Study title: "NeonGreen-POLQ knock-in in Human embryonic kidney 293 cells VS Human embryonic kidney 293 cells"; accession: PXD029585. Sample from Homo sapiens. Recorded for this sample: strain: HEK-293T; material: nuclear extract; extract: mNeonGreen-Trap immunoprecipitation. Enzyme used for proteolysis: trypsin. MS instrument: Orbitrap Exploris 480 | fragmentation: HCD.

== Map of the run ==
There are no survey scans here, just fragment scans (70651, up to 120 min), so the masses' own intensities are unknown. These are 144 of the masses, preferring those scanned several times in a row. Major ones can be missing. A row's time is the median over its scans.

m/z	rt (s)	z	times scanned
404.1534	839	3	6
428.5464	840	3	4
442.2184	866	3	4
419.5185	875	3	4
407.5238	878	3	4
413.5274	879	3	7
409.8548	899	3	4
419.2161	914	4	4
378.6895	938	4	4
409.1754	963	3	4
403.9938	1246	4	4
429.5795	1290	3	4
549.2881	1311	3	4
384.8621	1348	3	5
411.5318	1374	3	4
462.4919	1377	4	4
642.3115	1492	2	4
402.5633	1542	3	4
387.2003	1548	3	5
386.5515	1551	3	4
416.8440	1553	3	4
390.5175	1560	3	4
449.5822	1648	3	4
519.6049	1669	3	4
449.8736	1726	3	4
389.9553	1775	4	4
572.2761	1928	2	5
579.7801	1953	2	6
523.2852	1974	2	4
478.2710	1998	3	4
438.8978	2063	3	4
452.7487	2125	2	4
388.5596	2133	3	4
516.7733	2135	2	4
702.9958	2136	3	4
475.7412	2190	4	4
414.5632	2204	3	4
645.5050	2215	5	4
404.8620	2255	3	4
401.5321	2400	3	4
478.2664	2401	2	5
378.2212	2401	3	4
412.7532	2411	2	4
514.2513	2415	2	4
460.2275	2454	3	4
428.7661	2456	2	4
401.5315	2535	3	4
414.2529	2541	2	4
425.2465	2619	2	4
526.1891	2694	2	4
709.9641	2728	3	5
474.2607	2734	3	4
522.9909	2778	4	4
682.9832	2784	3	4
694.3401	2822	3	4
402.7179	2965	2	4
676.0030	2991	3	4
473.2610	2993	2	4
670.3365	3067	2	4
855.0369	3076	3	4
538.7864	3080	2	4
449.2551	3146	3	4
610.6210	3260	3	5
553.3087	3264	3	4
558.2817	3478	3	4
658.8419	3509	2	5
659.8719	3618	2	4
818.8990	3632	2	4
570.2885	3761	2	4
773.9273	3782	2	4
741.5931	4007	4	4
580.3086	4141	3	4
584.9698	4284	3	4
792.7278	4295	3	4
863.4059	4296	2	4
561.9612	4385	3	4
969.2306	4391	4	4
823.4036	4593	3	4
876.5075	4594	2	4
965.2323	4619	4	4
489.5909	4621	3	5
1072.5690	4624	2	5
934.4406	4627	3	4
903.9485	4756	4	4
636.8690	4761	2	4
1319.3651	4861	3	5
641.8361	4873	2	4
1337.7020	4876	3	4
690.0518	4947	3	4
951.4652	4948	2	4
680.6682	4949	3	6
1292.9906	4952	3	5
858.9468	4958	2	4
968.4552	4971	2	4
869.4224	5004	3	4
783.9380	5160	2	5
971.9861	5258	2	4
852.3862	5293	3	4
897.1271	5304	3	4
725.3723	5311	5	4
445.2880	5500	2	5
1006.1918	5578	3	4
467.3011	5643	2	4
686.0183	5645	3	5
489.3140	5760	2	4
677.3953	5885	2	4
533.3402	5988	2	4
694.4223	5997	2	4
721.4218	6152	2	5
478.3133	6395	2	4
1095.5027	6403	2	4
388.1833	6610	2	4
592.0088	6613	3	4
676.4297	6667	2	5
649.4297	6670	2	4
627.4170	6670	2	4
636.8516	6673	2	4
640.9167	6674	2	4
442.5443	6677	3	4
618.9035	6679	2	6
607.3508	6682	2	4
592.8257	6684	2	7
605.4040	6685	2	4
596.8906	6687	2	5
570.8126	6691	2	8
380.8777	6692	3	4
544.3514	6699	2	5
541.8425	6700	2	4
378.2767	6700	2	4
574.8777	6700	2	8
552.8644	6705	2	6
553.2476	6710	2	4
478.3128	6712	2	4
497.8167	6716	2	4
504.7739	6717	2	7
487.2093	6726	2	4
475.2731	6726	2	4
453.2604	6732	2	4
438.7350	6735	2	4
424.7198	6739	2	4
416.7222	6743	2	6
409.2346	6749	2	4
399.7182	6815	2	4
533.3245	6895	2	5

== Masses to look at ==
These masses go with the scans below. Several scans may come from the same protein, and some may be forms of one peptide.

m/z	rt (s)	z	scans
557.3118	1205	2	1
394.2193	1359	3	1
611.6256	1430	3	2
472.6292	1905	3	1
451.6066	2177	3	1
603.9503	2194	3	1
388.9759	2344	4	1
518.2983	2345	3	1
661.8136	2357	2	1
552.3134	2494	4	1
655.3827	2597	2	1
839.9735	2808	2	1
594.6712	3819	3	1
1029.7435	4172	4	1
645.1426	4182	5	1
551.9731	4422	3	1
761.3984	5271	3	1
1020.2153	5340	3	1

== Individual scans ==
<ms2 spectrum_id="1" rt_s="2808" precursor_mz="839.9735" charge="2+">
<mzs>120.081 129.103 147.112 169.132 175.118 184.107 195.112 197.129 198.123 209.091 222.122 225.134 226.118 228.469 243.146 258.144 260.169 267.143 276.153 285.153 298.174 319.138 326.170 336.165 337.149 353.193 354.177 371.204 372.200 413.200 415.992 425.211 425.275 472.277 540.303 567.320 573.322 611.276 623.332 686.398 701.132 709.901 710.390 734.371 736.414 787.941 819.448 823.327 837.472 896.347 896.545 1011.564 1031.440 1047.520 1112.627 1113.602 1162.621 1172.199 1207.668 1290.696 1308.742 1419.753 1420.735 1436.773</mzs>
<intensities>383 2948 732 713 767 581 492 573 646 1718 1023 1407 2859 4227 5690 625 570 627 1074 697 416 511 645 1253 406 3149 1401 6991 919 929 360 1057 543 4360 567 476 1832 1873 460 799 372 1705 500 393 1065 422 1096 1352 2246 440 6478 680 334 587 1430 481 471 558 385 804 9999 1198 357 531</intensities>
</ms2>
Putative peptide: NKQPVTDPLLTPVEK (confidence 99%)
Protein: U3 small nucleolar RNA-associated protein 14 homolog A (UTP14A, Q9BVJ6)
Peak annotations:
129.103 y1-H2O
147.112 y1
169.132 int(PV-CO)
197.129 int(PV)
225.134 b2-H2O
226.118 b2-NH3
243.146 b2
258.144 y2-H2O
276.153 y2
298.174 int(PVT)
326.170 int(DPL)
353.193 b3-H2O
354.177 b3-NH3
371.204 b3
413.200 int(PVTD)
425.275 int(PLLT)
472.277 y4
567.320 b5
573.322 y5
686.398 y6
709.901 y13-H2O²⁺
710.390 y13-NH3²⁺
896.545 y8
1011.564 y9
1112.627 y10
1207.668 b11
1308.742 y12
1419.753 y13-NH3
1436.773 y13

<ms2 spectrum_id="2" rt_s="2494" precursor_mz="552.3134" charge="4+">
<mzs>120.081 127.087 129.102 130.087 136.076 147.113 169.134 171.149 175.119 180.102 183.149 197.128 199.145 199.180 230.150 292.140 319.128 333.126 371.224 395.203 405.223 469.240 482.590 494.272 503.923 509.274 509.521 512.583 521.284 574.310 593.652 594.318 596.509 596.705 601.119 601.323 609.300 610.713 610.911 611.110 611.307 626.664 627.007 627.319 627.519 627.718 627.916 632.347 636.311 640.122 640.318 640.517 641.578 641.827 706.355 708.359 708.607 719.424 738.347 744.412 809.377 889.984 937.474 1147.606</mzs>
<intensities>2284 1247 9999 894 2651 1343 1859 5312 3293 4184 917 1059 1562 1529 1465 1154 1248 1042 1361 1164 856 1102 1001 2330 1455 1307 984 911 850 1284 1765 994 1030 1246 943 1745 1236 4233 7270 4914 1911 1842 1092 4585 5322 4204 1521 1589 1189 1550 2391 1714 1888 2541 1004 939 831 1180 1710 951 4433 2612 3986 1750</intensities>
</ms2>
Putative peptide: VVTKPGHIINPIKAEDVGYR (confidence 99%)
Protein: U3 small nucleolar RNA-associated protein 14 homolog A (UTP14A, Q9BVJ6)
Peak annotations:
136.076 Y immonium
171.149 a2
175.119 y1
199.145 b2
292.140 int(PGH)
395.203 y3
405.223 int(PGHI)
469.240 y8²⁺
494.272 y4
574.310 y10²⁺
593.652 y16³⁺
609.300 y5
632.347 int(PGHIIN)
719.424 b7
738.347 y6
744.412 y13²⁺
809.377 y7
889.984 y16²⁺
937.474 y8
1147.606 y10

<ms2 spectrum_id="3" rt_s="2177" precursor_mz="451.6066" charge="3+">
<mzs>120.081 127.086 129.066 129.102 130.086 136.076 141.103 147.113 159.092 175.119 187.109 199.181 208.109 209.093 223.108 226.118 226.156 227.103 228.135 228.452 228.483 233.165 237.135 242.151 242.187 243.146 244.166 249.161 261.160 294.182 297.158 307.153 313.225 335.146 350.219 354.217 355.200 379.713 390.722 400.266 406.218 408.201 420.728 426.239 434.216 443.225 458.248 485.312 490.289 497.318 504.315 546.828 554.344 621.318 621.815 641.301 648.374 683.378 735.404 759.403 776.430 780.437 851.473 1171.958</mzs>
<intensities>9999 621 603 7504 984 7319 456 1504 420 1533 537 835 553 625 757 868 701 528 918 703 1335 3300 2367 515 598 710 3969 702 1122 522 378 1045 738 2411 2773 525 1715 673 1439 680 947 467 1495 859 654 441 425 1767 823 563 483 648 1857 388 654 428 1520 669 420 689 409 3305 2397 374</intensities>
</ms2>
Putative peptide: FLIKAPEGPPRK (confidence 98%)
Protein: U3 small nucleolar RNA-associated protein 14 homolog A (UTP14A, Q9BVJ6) (or a close relative)
Peak annotations:
120.081 F immonium
129.102 y1-H2O
130.086 y1-NH3
147.113 y1
233.165 a2
243.146 b2-H2O
249.161 y4²⁺
261.160 b2
313.225 int(IKA)
390.722 y7²⁺
400.266 y3
426.239 y8²⁺
485.312 b4-NH3
490.289 y9²⁺
497.318 y4
546.828 y10²⁺
554.344 y5
683.378 y6
780.437 y7
851.473 y8

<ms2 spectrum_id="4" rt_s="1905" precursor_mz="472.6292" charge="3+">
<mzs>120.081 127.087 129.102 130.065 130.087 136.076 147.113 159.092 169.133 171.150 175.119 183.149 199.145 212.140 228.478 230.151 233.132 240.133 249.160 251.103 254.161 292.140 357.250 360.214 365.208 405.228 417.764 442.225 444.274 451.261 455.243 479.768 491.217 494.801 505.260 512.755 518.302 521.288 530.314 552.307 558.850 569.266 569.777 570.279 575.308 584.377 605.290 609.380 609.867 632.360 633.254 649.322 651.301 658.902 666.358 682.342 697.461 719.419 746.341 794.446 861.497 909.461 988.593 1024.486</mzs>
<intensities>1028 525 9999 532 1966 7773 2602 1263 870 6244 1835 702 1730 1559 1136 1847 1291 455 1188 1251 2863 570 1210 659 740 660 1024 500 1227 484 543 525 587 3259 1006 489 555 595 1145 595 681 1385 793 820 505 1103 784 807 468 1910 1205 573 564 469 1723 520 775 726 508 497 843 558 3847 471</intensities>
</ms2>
Against scan 2, this peptide measures about 790.36 Da lighter. Shared peaks include that scan's b2 and b7. Shifted by that mass, divided by the ion's charge: scan 2's y8 to 147.113 (y1 here), y10 to 357.250 (y3 here), y16²⁺ to 494.801 (y9²⁺ here).
Putative peptide: VVTKPGHIINPIK (confidence 99%)
Protein: U3 small nucleolar RNA-associated protein 14 homolog A (UTP14A, Q9BVJ6)
Peak annotations:
129.102 y1-H2O
130.087 y1-NH3
147.113 y1
171.150 a2
199.145 b2
292.140 int(PGH)
357.250 y3
360.214 b7²⁺
405.228 int(PGHI)
417.764 y7²⁺
494.801 y9²⁺
558.850 y10²⁺
584.377 y5
658.902 y12²⁺
697.461 y6
719.419 b7
988.593 y9

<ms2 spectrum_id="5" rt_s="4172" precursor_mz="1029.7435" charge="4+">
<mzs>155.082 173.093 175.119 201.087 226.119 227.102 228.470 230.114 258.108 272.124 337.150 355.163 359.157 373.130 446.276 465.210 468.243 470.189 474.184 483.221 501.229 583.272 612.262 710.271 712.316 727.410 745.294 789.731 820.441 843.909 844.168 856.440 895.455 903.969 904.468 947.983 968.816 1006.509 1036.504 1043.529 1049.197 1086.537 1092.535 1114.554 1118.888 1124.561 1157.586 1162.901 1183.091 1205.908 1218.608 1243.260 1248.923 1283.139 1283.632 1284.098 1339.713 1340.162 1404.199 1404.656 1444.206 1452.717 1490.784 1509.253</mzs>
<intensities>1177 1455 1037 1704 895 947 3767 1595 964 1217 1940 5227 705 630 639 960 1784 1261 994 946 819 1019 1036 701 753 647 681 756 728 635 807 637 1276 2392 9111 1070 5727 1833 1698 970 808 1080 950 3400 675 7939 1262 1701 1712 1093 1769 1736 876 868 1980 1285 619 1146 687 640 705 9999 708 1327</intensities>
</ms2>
Putative peptide: EAATQEDPEQLPELEAHGVSESEGEERPVAEEEILLR (confidence 90%)
Protein: U3 small nucleolar RNA-associated protein 14 homolog A (UTP14A, Q9BVJ6)
Peak annotations:
173.093 a2
175.119 y1
201.087 b2
227.102 int(PE)
230.114 int(TQ)
258.108 int(QE)
272.124 b3
355.163 b4-H2O
359.157 int(TQE)
468.243 int(PEQL)
470.189 int(QEDP)
474.184 int(TQED)
483.221 b5-H2O
501.229 b5
612.262 b6-H2O
727.410 y12²⁺
745.294 b7
820.441 y14²⁺
968.816 y26³⁺
1006.509 y27³⁺
1036.504 y18²⁺
1049.197 y28³⁺
1114.554 y20²⁺
1124.561 y30³⁺
1162.901 y31³⁺
1183.091 y21²⁺
1205.908 y32³⁺
1218.608 y22²⁺
1283.139 y23²⁺
1283.632 y23²⁺ iso1
1404.199 y25²⁺
1444.206 y26-NH3²⁺
1452.717 y26²⁺
1509.253 y27²⁺

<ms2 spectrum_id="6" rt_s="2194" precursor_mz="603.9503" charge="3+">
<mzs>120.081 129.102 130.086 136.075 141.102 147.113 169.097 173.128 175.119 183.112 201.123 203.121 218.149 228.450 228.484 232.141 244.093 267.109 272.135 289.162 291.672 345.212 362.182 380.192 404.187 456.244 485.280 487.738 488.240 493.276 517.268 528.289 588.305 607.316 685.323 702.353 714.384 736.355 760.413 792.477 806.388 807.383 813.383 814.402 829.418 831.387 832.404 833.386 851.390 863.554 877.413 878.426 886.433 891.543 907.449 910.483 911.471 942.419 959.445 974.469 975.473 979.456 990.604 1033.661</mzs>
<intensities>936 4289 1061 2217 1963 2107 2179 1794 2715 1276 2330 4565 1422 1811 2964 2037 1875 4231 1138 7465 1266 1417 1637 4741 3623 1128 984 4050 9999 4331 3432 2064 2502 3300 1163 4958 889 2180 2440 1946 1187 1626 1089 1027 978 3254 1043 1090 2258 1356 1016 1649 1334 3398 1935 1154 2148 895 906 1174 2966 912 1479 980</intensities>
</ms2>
Putative peptide: HEIINEDQENAIDNR (confidence 99%)
Protein: DEP domain-containing protein 1A (DEPDC1, Q5TB30)
Peak annotations:
175.119 y1
267.109 b2
272.135 y2-NH3
289.162 y2
362.182 b3-H2O
380.192 b3
404.187 y3
493.276 b4
517.268 y4
588.305 y5
607.316 b5
685.323 y6-NH3
702.353 y6
736.355 b6
813.383 y7-H2O
831.387 y7
833.386 b7-H2O
851.390 b7
942.419 y8-NH3
959.445 y8
979.456 b8

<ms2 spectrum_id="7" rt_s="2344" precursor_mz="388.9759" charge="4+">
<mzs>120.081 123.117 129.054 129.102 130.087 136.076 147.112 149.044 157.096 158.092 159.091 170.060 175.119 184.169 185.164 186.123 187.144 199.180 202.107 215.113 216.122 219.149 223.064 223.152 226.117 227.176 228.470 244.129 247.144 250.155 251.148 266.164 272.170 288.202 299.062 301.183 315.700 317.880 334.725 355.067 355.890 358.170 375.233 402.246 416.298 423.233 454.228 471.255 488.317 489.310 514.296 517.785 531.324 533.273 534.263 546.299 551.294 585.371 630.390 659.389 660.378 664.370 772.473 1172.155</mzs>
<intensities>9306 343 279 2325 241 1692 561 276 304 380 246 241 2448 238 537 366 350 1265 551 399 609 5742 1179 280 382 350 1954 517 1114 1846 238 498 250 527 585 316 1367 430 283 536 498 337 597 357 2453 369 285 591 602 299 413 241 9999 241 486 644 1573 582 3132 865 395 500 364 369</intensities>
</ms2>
Putative peptide: DKNLPNVIINEKR (confidence 90%)
Protein: U3 small nucleolar RNA-associated protein 14 homolog A (UTP14A, Q9BVJ6)
Peak annotations:
158.092 y1-NH3
175.119 y1
226.117 b2-H2O
244.129 b2
358.170 b3
454.228 b4-NH3
471.255 b4
546.299 y4
659.389 y5
772.473 y6

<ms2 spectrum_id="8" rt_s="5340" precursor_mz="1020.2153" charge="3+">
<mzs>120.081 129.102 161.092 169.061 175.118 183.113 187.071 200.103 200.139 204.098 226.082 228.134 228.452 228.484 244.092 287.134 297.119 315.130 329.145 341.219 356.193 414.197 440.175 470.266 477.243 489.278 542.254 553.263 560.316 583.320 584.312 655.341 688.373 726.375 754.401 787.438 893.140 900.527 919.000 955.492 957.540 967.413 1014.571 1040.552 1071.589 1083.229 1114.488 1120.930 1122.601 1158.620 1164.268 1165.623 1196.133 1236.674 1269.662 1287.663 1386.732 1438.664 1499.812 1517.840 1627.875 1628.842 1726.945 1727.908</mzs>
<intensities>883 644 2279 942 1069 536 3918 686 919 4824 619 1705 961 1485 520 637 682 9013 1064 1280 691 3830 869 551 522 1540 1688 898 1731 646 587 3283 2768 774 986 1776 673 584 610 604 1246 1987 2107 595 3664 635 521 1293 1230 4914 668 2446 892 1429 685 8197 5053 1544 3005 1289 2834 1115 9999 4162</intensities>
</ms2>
Putative peptide: QAEQLVFPLEKEEPAIAPIEHVLSGWK (confidence 90%)
Protein: U3 small nucleolar RNA-associated protein 14 homolog A (UTP14A, Q9BVJ6)
Peak annotations:
120.081 F immonium
129.102 y1-H2O
200.103 b2
329.145 b3
440.175 b4-NH3
477.243 y4
553.263 b5-NH3
583.320 y10²⁺
955.492 y8
1165.623 y10
1236.674 y11
1499.812 y14-H2O
1517.840 y14

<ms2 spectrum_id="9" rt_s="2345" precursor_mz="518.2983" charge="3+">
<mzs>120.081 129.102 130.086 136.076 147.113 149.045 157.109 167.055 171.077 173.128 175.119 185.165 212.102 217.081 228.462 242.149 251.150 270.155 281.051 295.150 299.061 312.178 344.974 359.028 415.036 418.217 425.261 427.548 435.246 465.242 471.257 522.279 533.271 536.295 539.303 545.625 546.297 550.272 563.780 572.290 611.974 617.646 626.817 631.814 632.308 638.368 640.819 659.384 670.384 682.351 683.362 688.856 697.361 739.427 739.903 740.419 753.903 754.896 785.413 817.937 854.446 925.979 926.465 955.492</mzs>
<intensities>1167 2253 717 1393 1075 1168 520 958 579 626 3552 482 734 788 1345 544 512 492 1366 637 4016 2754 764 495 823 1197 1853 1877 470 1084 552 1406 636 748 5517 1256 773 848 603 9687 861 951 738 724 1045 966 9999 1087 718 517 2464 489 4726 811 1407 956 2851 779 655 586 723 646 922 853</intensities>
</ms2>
The same neutral mass as scan 7, at another charge and at about the same time. Shared peaks include scan 7's b4, y1, y4 and y5.
Putative peptide: DKNLPNVIINEKR (confidence 90%)
Protein: U3 small nucleolar RNA-associated protein 14 homolog A (UTP14A, Q9BVJ6)
Peak annotations:
157.109 y1-H2O
171.077 b3-NH3²⁺
175.119 y1
471.257 b4
546.297 y4
659.384 y5
682.351 b6
Likely also present: RVLATEDRSDHLIQTDTVNLHR/5 at m/z 518.68, with y2 312.178, y3 425.261, y4 539.303, b6 670.384, b7 785.413, y7 854.446, y8 955.492

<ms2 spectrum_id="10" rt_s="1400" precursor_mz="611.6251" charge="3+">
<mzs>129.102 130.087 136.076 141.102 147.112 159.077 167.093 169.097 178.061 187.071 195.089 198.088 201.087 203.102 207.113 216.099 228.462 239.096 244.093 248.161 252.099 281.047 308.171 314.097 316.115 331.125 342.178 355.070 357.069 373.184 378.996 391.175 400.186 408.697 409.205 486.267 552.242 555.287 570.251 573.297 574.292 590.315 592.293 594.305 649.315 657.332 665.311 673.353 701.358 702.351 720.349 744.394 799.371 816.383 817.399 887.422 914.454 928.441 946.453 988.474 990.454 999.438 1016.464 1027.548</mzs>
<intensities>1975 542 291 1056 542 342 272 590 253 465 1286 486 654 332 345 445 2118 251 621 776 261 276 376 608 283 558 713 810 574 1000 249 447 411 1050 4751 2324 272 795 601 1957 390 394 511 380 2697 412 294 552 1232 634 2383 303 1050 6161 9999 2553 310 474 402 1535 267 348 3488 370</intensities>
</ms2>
Putative peptide: RSELSQDAEPAGSQETK (confidence 99%)
Protein: U3 small nucleolar RNA-associated protein 14 homolog A (UTP14A, Q9BVJ6)
Peak annotations:
129.102 y1-H2O
130.087 y1-NH3
141.102 int(PA-CO)
147.112 y1
159.077 int(DA-CO)
169.097 int(PA)
187.071 int(DA)
198.088 int(SQ-H2O)
201.087 int(AE)
216.099 int(SQ)
244.093 int(QD)
248.161 y2
316.115 int(DAE)
331.125 int(SQD)
342.178 b6-H2O²⁺
373.184 b3
400.186 b7-NH3²⁺
408.697 b7²⁺
409.205 y8²⁺
486.267 b4
555.287 b5-H2O
570.251 int(PAGSQE)
573.297 b5
592.293 y5
649.315 y6
701.358 b6
720.349 y7
816.383 b7
817.399 y8
887.422 b8
928.441 y9-H2O
946.453 y9
988.474 a9
999.438 b9-NH3
1016.464 b9

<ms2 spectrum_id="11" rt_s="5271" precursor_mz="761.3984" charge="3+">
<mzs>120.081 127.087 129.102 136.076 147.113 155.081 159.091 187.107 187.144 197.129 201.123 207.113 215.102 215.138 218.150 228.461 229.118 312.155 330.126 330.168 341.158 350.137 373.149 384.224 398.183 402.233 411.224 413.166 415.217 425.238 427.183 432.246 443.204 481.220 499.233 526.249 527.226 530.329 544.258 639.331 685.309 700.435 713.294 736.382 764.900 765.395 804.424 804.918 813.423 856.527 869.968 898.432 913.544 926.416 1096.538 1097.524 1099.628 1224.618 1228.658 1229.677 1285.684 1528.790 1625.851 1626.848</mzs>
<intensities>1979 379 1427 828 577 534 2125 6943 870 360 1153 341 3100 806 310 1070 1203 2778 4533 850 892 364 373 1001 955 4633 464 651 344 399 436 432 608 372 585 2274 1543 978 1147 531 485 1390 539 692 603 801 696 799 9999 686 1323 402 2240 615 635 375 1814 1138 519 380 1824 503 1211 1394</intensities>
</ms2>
Putative peptide: DVDLTLPGWGEWGGVGLKPSAK (confidence 99%)
Protein: U3 small nucleolar RNA-associated protein 14 homolog A (UTP14A, Q9BVJ6) (or a close relative)
Peak annotations:
127.087 int(PG-CO)
129.102 y1-H2O
147.113 y1
155.081 int(PG)
159.091 W immonium
187.107 a2
187.144 int(LT-CO)
197.129 int(LT-H2O)
201.123 y2-NH3
215.102 b2
215.138 int(LT)
218.150 y2
229.118 int(DL)
312.155 int(DLT-H2O)
330.126 b3
330.168 int(DLT)
341.158 int(PGW)
373.149 int(WGE)
384.224 y4-H2O
398.183 int(PGWG)
402.233 y4
526.249 b5-H2O
527.226 int(PGWGE)
530.329 y5
544.258 b5
639.331 b6-H2O
700.435 y7
736.382 y14²⁺
764.900 y15²⁺
765.395 y15²⁺ iso1
804.424 y16-H2O²⁺
804.918 y16-NH3²⁺
813.423 y16²⁺
856.527 y9
869.968 y17²⁺
913.544 y10
1099.628 y11
1228.658 y12
1285.684 y13
1528.790 y15
1625.851 y16
1626.848 y16 iso1

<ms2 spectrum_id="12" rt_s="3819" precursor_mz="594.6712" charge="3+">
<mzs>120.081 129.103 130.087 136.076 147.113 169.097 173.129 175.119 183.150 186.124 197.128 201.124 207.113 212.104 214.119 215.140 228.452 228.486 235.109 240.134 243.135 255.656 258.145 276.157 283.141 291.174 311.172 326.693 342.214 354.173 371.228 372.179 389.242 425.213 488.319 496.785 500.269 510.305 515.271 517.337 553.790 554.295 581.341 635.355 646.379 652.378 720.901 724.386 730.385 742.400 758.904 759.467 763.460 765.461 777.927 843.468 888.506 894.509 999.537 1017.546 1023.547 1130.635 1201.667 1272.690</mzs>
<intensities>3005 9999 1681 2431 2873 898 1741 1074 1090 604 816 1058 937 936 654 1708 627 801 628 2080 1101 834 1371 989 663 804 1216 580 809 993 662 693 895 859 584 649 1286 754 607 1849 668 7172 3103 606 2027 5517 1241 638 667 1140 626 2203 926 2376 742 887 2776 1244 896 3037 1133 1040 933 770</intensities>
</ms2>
Putative peptide: KVNPAAALEELEKIEK (confidence 99%)
Protein: U3 small nucleolar RNA-associated protein 14 homolog A (UTP14A, Q9BVJ6)
Peak annotations:
129.103 y1-H2O
130.087 y1-NH3
147.113 y1
169.097 int(PA)
186.124 int(VN-CO)
212.104 int(NP)
214.119 int(VN)
215.140 int(LE-CO)
240.134 int(PAA)
243.135 int(LE)
255.656 b5²⁺
258.145 y2-H2O
276.157 y2
283.141 int(NPA)
291.174 b6²⁺
311.172 int(VNP)
326.693 b7²⁺
342.214 b3
371.228 y3-H2O
372.179 int(LEE)
389.242 y3
500.269 y8-H2O²⁺
510.305 b5
517.337 y4
581.341 b6
635.355 b7-NH3
646.379 y5
652.378 b7
720.901 y13²⁺
759.467 y6
765.461 b8
777.927 y14²⁺
888.506 y7
894.509 b9
999.537 y8-H2O
1017.546 y8
1023.547 b10
1130.635 y9
1201.667 y10
1272.690 y11

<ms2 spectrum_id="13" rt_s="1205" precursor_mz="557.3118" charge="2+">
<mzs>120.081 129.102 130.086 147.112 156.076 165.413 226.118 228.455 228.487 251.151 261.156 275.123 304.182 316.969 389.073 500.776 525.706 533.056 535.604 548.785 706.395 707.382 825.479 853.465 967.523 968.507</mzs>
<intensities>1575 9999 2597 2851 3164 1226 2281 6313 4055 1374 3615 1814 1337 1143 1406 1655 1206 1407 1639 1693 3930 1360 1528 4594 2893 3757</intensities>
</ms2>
Putative peptide: IHREVAFNK (confidence 99%)
Protein: U3 small nucleolar RNA-associated protein 14 homolog A (UTP14A, Q9BVJ6)
Peak annotations:
120.081 F immonium
129.102 y1-H2O
130.086 y1-NH3
147.112 y1
251.151 b2
261.156 y2
500.776 y8²⁺
706.395 b6
707.382 y6
825.479 a7
853.465 b7
967.523 b8

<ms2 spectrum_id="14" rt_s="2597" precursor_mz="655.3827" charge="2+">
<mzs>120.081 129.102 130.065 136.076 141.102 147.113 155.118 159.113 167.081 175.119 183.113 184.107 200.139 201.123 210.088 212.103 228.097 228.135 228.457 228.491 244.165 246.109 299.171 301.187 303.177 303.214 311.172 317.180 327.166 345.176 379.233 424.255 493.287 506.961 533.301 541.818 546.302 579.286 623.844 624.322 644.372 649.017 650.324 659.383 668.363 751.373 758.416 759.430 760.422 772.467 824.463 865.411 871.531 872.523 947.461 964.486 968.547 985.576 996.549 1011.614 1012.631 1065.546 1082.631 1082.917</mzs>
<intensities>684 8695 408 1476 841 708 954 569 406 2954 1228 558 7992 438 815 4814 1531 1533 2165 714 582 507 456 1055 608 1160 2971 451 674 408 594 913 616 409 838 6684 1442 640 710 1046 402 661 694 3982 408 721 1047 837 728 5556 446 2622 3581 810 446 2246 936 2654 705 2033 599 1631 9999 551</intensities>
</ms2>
Against scan 9, the neutral mass is about 243.12 Da lighter. Recurring here: scan 9's y1, y4 and y5. Moved by the same mass: scan 9's b4 to 228.135 (b2 here).
Putative peptide: NLPNVIINEKR (confidence 99%)
Protein: U3 small nucleolar RNA-associated protein 14 homolog A (UTP14A, Q9BVJ6)
Peak annotations:
175.119 y1
184.107 int(PN-CO)
200.139 a2
212.103 int(PN)
228.135 b2
303.214 y2
311.172 int(PNV)
424.255 int(LPNV)
493.287 y8²⁺
533.301 y9-NH3²⁺
541.818 y9²⁺
546.302 y4
659.383 y5
772.467 y6
871.531 y7
968.547 y8-NH3
985.576 y8
1082.631 y9

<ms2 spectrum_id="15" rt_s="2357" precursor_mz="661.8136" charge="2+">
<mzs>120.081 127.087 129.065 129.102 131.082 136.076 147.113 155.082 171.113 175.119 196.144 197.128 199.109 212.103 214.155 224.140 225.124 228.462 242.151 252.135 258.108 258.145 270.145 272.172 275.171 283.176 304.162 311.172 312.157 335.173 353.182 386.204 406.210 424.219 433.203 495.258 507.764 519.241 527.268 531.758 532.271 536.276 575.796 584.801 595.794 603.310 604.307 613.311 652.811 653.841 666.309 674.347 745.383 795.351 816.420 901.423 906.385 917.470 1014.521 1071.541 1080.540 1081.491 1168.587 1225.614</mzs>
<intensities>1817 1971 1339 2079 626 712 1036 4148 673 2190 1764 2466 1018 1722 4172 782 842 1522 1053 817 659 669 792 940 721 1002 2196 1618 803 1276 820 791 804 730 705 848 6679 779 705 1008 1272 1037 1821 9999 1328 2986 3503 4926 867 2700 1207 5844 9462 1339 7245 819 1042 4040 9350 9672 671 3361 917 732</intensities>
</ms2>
Putative peptide: QISAQEFDEQK (confidence 99%)
Protein: DEP domain-containing protein 1A (DEPDC1, Q5TB30)
Peak annotations:
120.081 F immonium
129.102 y1-H2O
147.113 y1
214.155 a2
224.140 b2-H2O
225.124 b2-NH3
242.151 b2
258.145 y2-NH3
275.171 y2
311.172 b3-H2O
312.157 b3-NH3
386.204 y3-H2O
519.241 y4
652.811 p-H2O²⁺
666.309 y5
795.351 y6
906.385 y7-NH3

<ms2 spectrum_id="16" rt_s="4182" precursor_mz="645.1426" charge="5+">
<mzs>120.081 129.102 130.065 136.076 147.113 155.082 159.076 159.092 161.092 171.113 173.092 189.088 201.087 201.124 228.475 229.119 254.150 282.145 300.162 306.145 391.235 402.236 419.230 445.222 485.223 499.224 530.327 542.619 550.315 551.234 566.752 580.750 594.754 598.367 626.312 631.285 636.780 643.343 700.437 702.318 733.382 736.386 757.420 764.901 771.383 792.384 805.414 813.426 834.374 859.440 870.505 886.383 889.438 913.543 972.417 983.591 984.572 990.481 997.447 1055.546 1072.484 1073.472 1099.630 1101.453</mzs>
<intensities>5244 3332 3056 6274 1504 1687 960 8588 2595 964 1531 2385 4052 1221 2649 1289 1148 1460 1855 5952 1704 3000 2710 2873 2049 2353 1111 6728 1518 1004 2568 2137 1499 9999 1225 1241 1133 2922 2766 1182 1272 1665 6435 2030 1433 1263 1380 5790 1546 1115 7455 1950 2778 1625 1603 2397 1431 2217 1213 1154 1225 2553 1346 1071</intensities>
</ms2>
Against scan 11, this peptide measures about 939.50 Da heavier. The peaks in common include scan 11's y4, y5, y7, y10, y11, y14²⁺, y15²⁺ and y16²⁺.
Putative peptide: EAVEASKPKDVDLTLPGWGEWGGVGLKPSAK (confidence 90%)
Protein: U3 small nucleolar RNA-associated protein 14 homolog A (UTP14A, Q9BVJ6) (or a close relative)
Peak annotations:
129.102 y1-H2O
147.113 y1
159.092 W immonium
173.092 a2
201.087 b2
201.124 y2-NH3
282.145 b3-H2O
402.236 y4
530.327 y5
542.619 y16³⁺
550.315 y11²⁺
626.312 b12-H2O²⁺
643.343 y13²⁺
700.437 y7
733.382 b14-H2O²⁺
736.386 y14²⁺
764.901 y15²⁺
813.426 y16²⁺
913.543 y10
1055.546 b10
1099.630 y11

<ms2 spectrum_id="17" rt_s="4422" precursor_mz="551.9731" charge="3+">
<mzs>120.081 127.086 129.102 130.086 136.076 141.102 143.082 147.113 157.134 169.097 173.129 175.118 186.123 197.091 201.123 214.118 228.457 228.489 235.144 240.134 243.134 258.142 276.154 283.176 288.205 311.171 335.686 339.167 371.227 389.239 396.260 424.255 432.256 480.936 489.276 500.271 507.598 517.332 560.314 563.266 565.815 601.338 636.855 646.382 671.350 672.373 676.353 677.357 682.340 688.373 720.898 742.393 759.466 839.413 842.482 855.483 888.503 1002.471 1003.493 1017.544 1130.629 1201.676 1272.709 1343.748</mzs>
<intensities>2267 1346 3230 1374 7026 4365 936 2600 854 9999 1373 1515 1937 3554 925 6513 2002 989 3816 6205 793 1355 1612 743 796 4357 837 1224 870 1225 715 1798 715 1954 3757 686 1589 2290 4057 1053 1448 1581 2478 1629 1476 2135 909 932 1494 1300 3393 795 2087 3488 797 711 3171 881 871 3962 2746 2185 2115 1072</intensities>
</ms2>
Compared with scan 12, this peptide measures about 128.09 Da lighter. Shared peaks include that scan's y5, y6, y7, y8, y9, y10, y11 and y13²⁺. Moved by the same mass: scan 12's b3 to 214.118 (b2 here).
Putative peptide: VNPAAALEELEKIEK (confidence 99%)
Protein: U3 small nucleolar RNA-associated protein 14 homolog A (UTP14A, Q9BVJ6)
Peak annotations:
129.102 y1-H2O
130.086 y1-NH3
141.102 int(PA-CO)
143.082 int(AA)
147.113 y1
169.097 int(PA)
186.123 a2
197.091 b2-NH3
214.118 b2
240.134 int(PAA)
243.134 int(LE)
258.142 y2-H2O
276.154 y2
283.176 a3
311.171 b3
371.227 y3-H2O
389.239 y3
424.255 int(PAAAL)
480.936 y13³⁺
500.271 y8-H2O²⁺
517.332 y4
565.815 y9²⁺
601.338 y10²⁺
636.855 y11²⁺
646.382 y5
672.373 y12²⁺
720.898 y13²⁺
759.466 y6
888.503 y7
1017.544 y8
1130.629 y9
1201.676 y10
1272.709 y11
1343.748 y12

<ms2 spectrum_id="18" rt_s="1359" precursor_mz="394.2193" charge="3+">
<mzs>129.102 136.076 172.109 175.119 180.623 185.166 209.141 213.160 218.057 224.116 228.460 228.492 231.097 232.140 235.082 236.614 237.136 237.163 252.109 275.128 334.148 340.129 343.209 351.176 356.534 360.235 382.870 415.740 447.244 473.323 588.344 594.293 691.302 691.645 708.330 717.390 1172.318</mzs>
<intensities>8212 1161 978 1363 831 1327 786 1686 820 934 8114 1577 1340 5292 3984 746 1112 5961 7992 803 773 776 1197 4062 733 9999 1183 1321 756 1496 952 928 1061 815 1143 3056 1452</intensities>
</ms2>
Putative peptide: NHVIEDIKGR (confidence 99%)
Protein: DEP domain-containing protein 1A (DEPDC1, Q5TB30)
Peak annotations:
172.109 y3-NH3²⁺
175.119 y1
180.623 y3²⁺
185.166 int(VI-CO)
209.141 int(HV-CO)
213.160 int(VI)
224.116 a2
232.140 y2
235.082 b2-NH3
237.136 int(HV)
237.163 y4²⁺
252.109 b2
334.148 b3-NH3
343.209 y3-NH3
351.176 b3
360.235 y3
415.740 y7²⁺
473.323 y4
588.344 y5
691.302 b6-NH3
708.330 b6
717.390 y6

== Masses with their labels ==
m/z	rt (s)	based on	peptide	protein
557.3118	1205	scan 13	IHREVAFNK	UTP14A
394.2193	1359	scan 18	NHVIEDIKGR	DEPDC1
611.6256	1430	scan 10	RSELSQDAEPAGSQETK	UTP14A
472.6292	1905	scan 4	VVTKPGHIINPIK	UTP14A
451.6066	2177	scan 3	FLIKAPEGPPRK	UTP14A (or a close relative)
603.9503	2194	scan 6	HEIINEDQENAIDNR	DEPDC1
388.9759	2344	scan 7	DKNLPNVIINEKR	UTP14A
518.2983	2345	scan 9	DKNLPNVIINEKR	UTP14A
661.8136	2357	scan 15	QISAQEFDEQK	DEPDC1
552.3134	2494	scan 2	VVTKPGHIINPIKAEDVGYR	UTP14A
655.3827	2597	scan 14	NLPNVIINEKR	UTP14A
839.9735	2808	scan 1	NKQPVTDPLLTPVEK	UTP14A
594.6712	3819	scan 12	KVNPAAALEELEKIEK	UTP14A
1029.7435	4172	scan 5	EAATQEDPEQLPELEAHGVSESEGEERPVAEEEILLR	UTP14A
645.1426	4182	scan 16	EAVEASKPKDVDLTLPGWGEWGGVGLKPSAK	UTP14A (or a close relative)
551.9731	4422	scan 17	VNPAAALEELEKIEK	UTP14A
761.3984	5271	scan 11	DVDLTLPGWGEWGGVGLKPSAK	UTP14A (or a close relative)
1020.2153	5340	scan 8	QAEQLVFPLEKEEPAIAPIEHVLSGWK	UTP14A

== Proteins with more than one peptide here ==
- Scans 1, 2, 3, 4, 5, 7, 8, 9, 10, 11, 12, 13, 14, 16 and 17: 14 peptides of U3 small nucleolar RNA-associated protein 14 homolog A (UTP14A, Q9BVJ6). These scans cover residues 128-136, 153-179, 195-209, 273-288, 386-422, 433-449, 614-644, 649-673 and 721-740 of its 771 residues. 3 of the peptides could also come from a close relative.
- Scans 6, 15 and 18: 3 peptides of DEP domain-containing protein 1A (DEPDC1, Q5TB30). These scans cover residues 82-91, 165-179 and 724-734 of its 811 residues.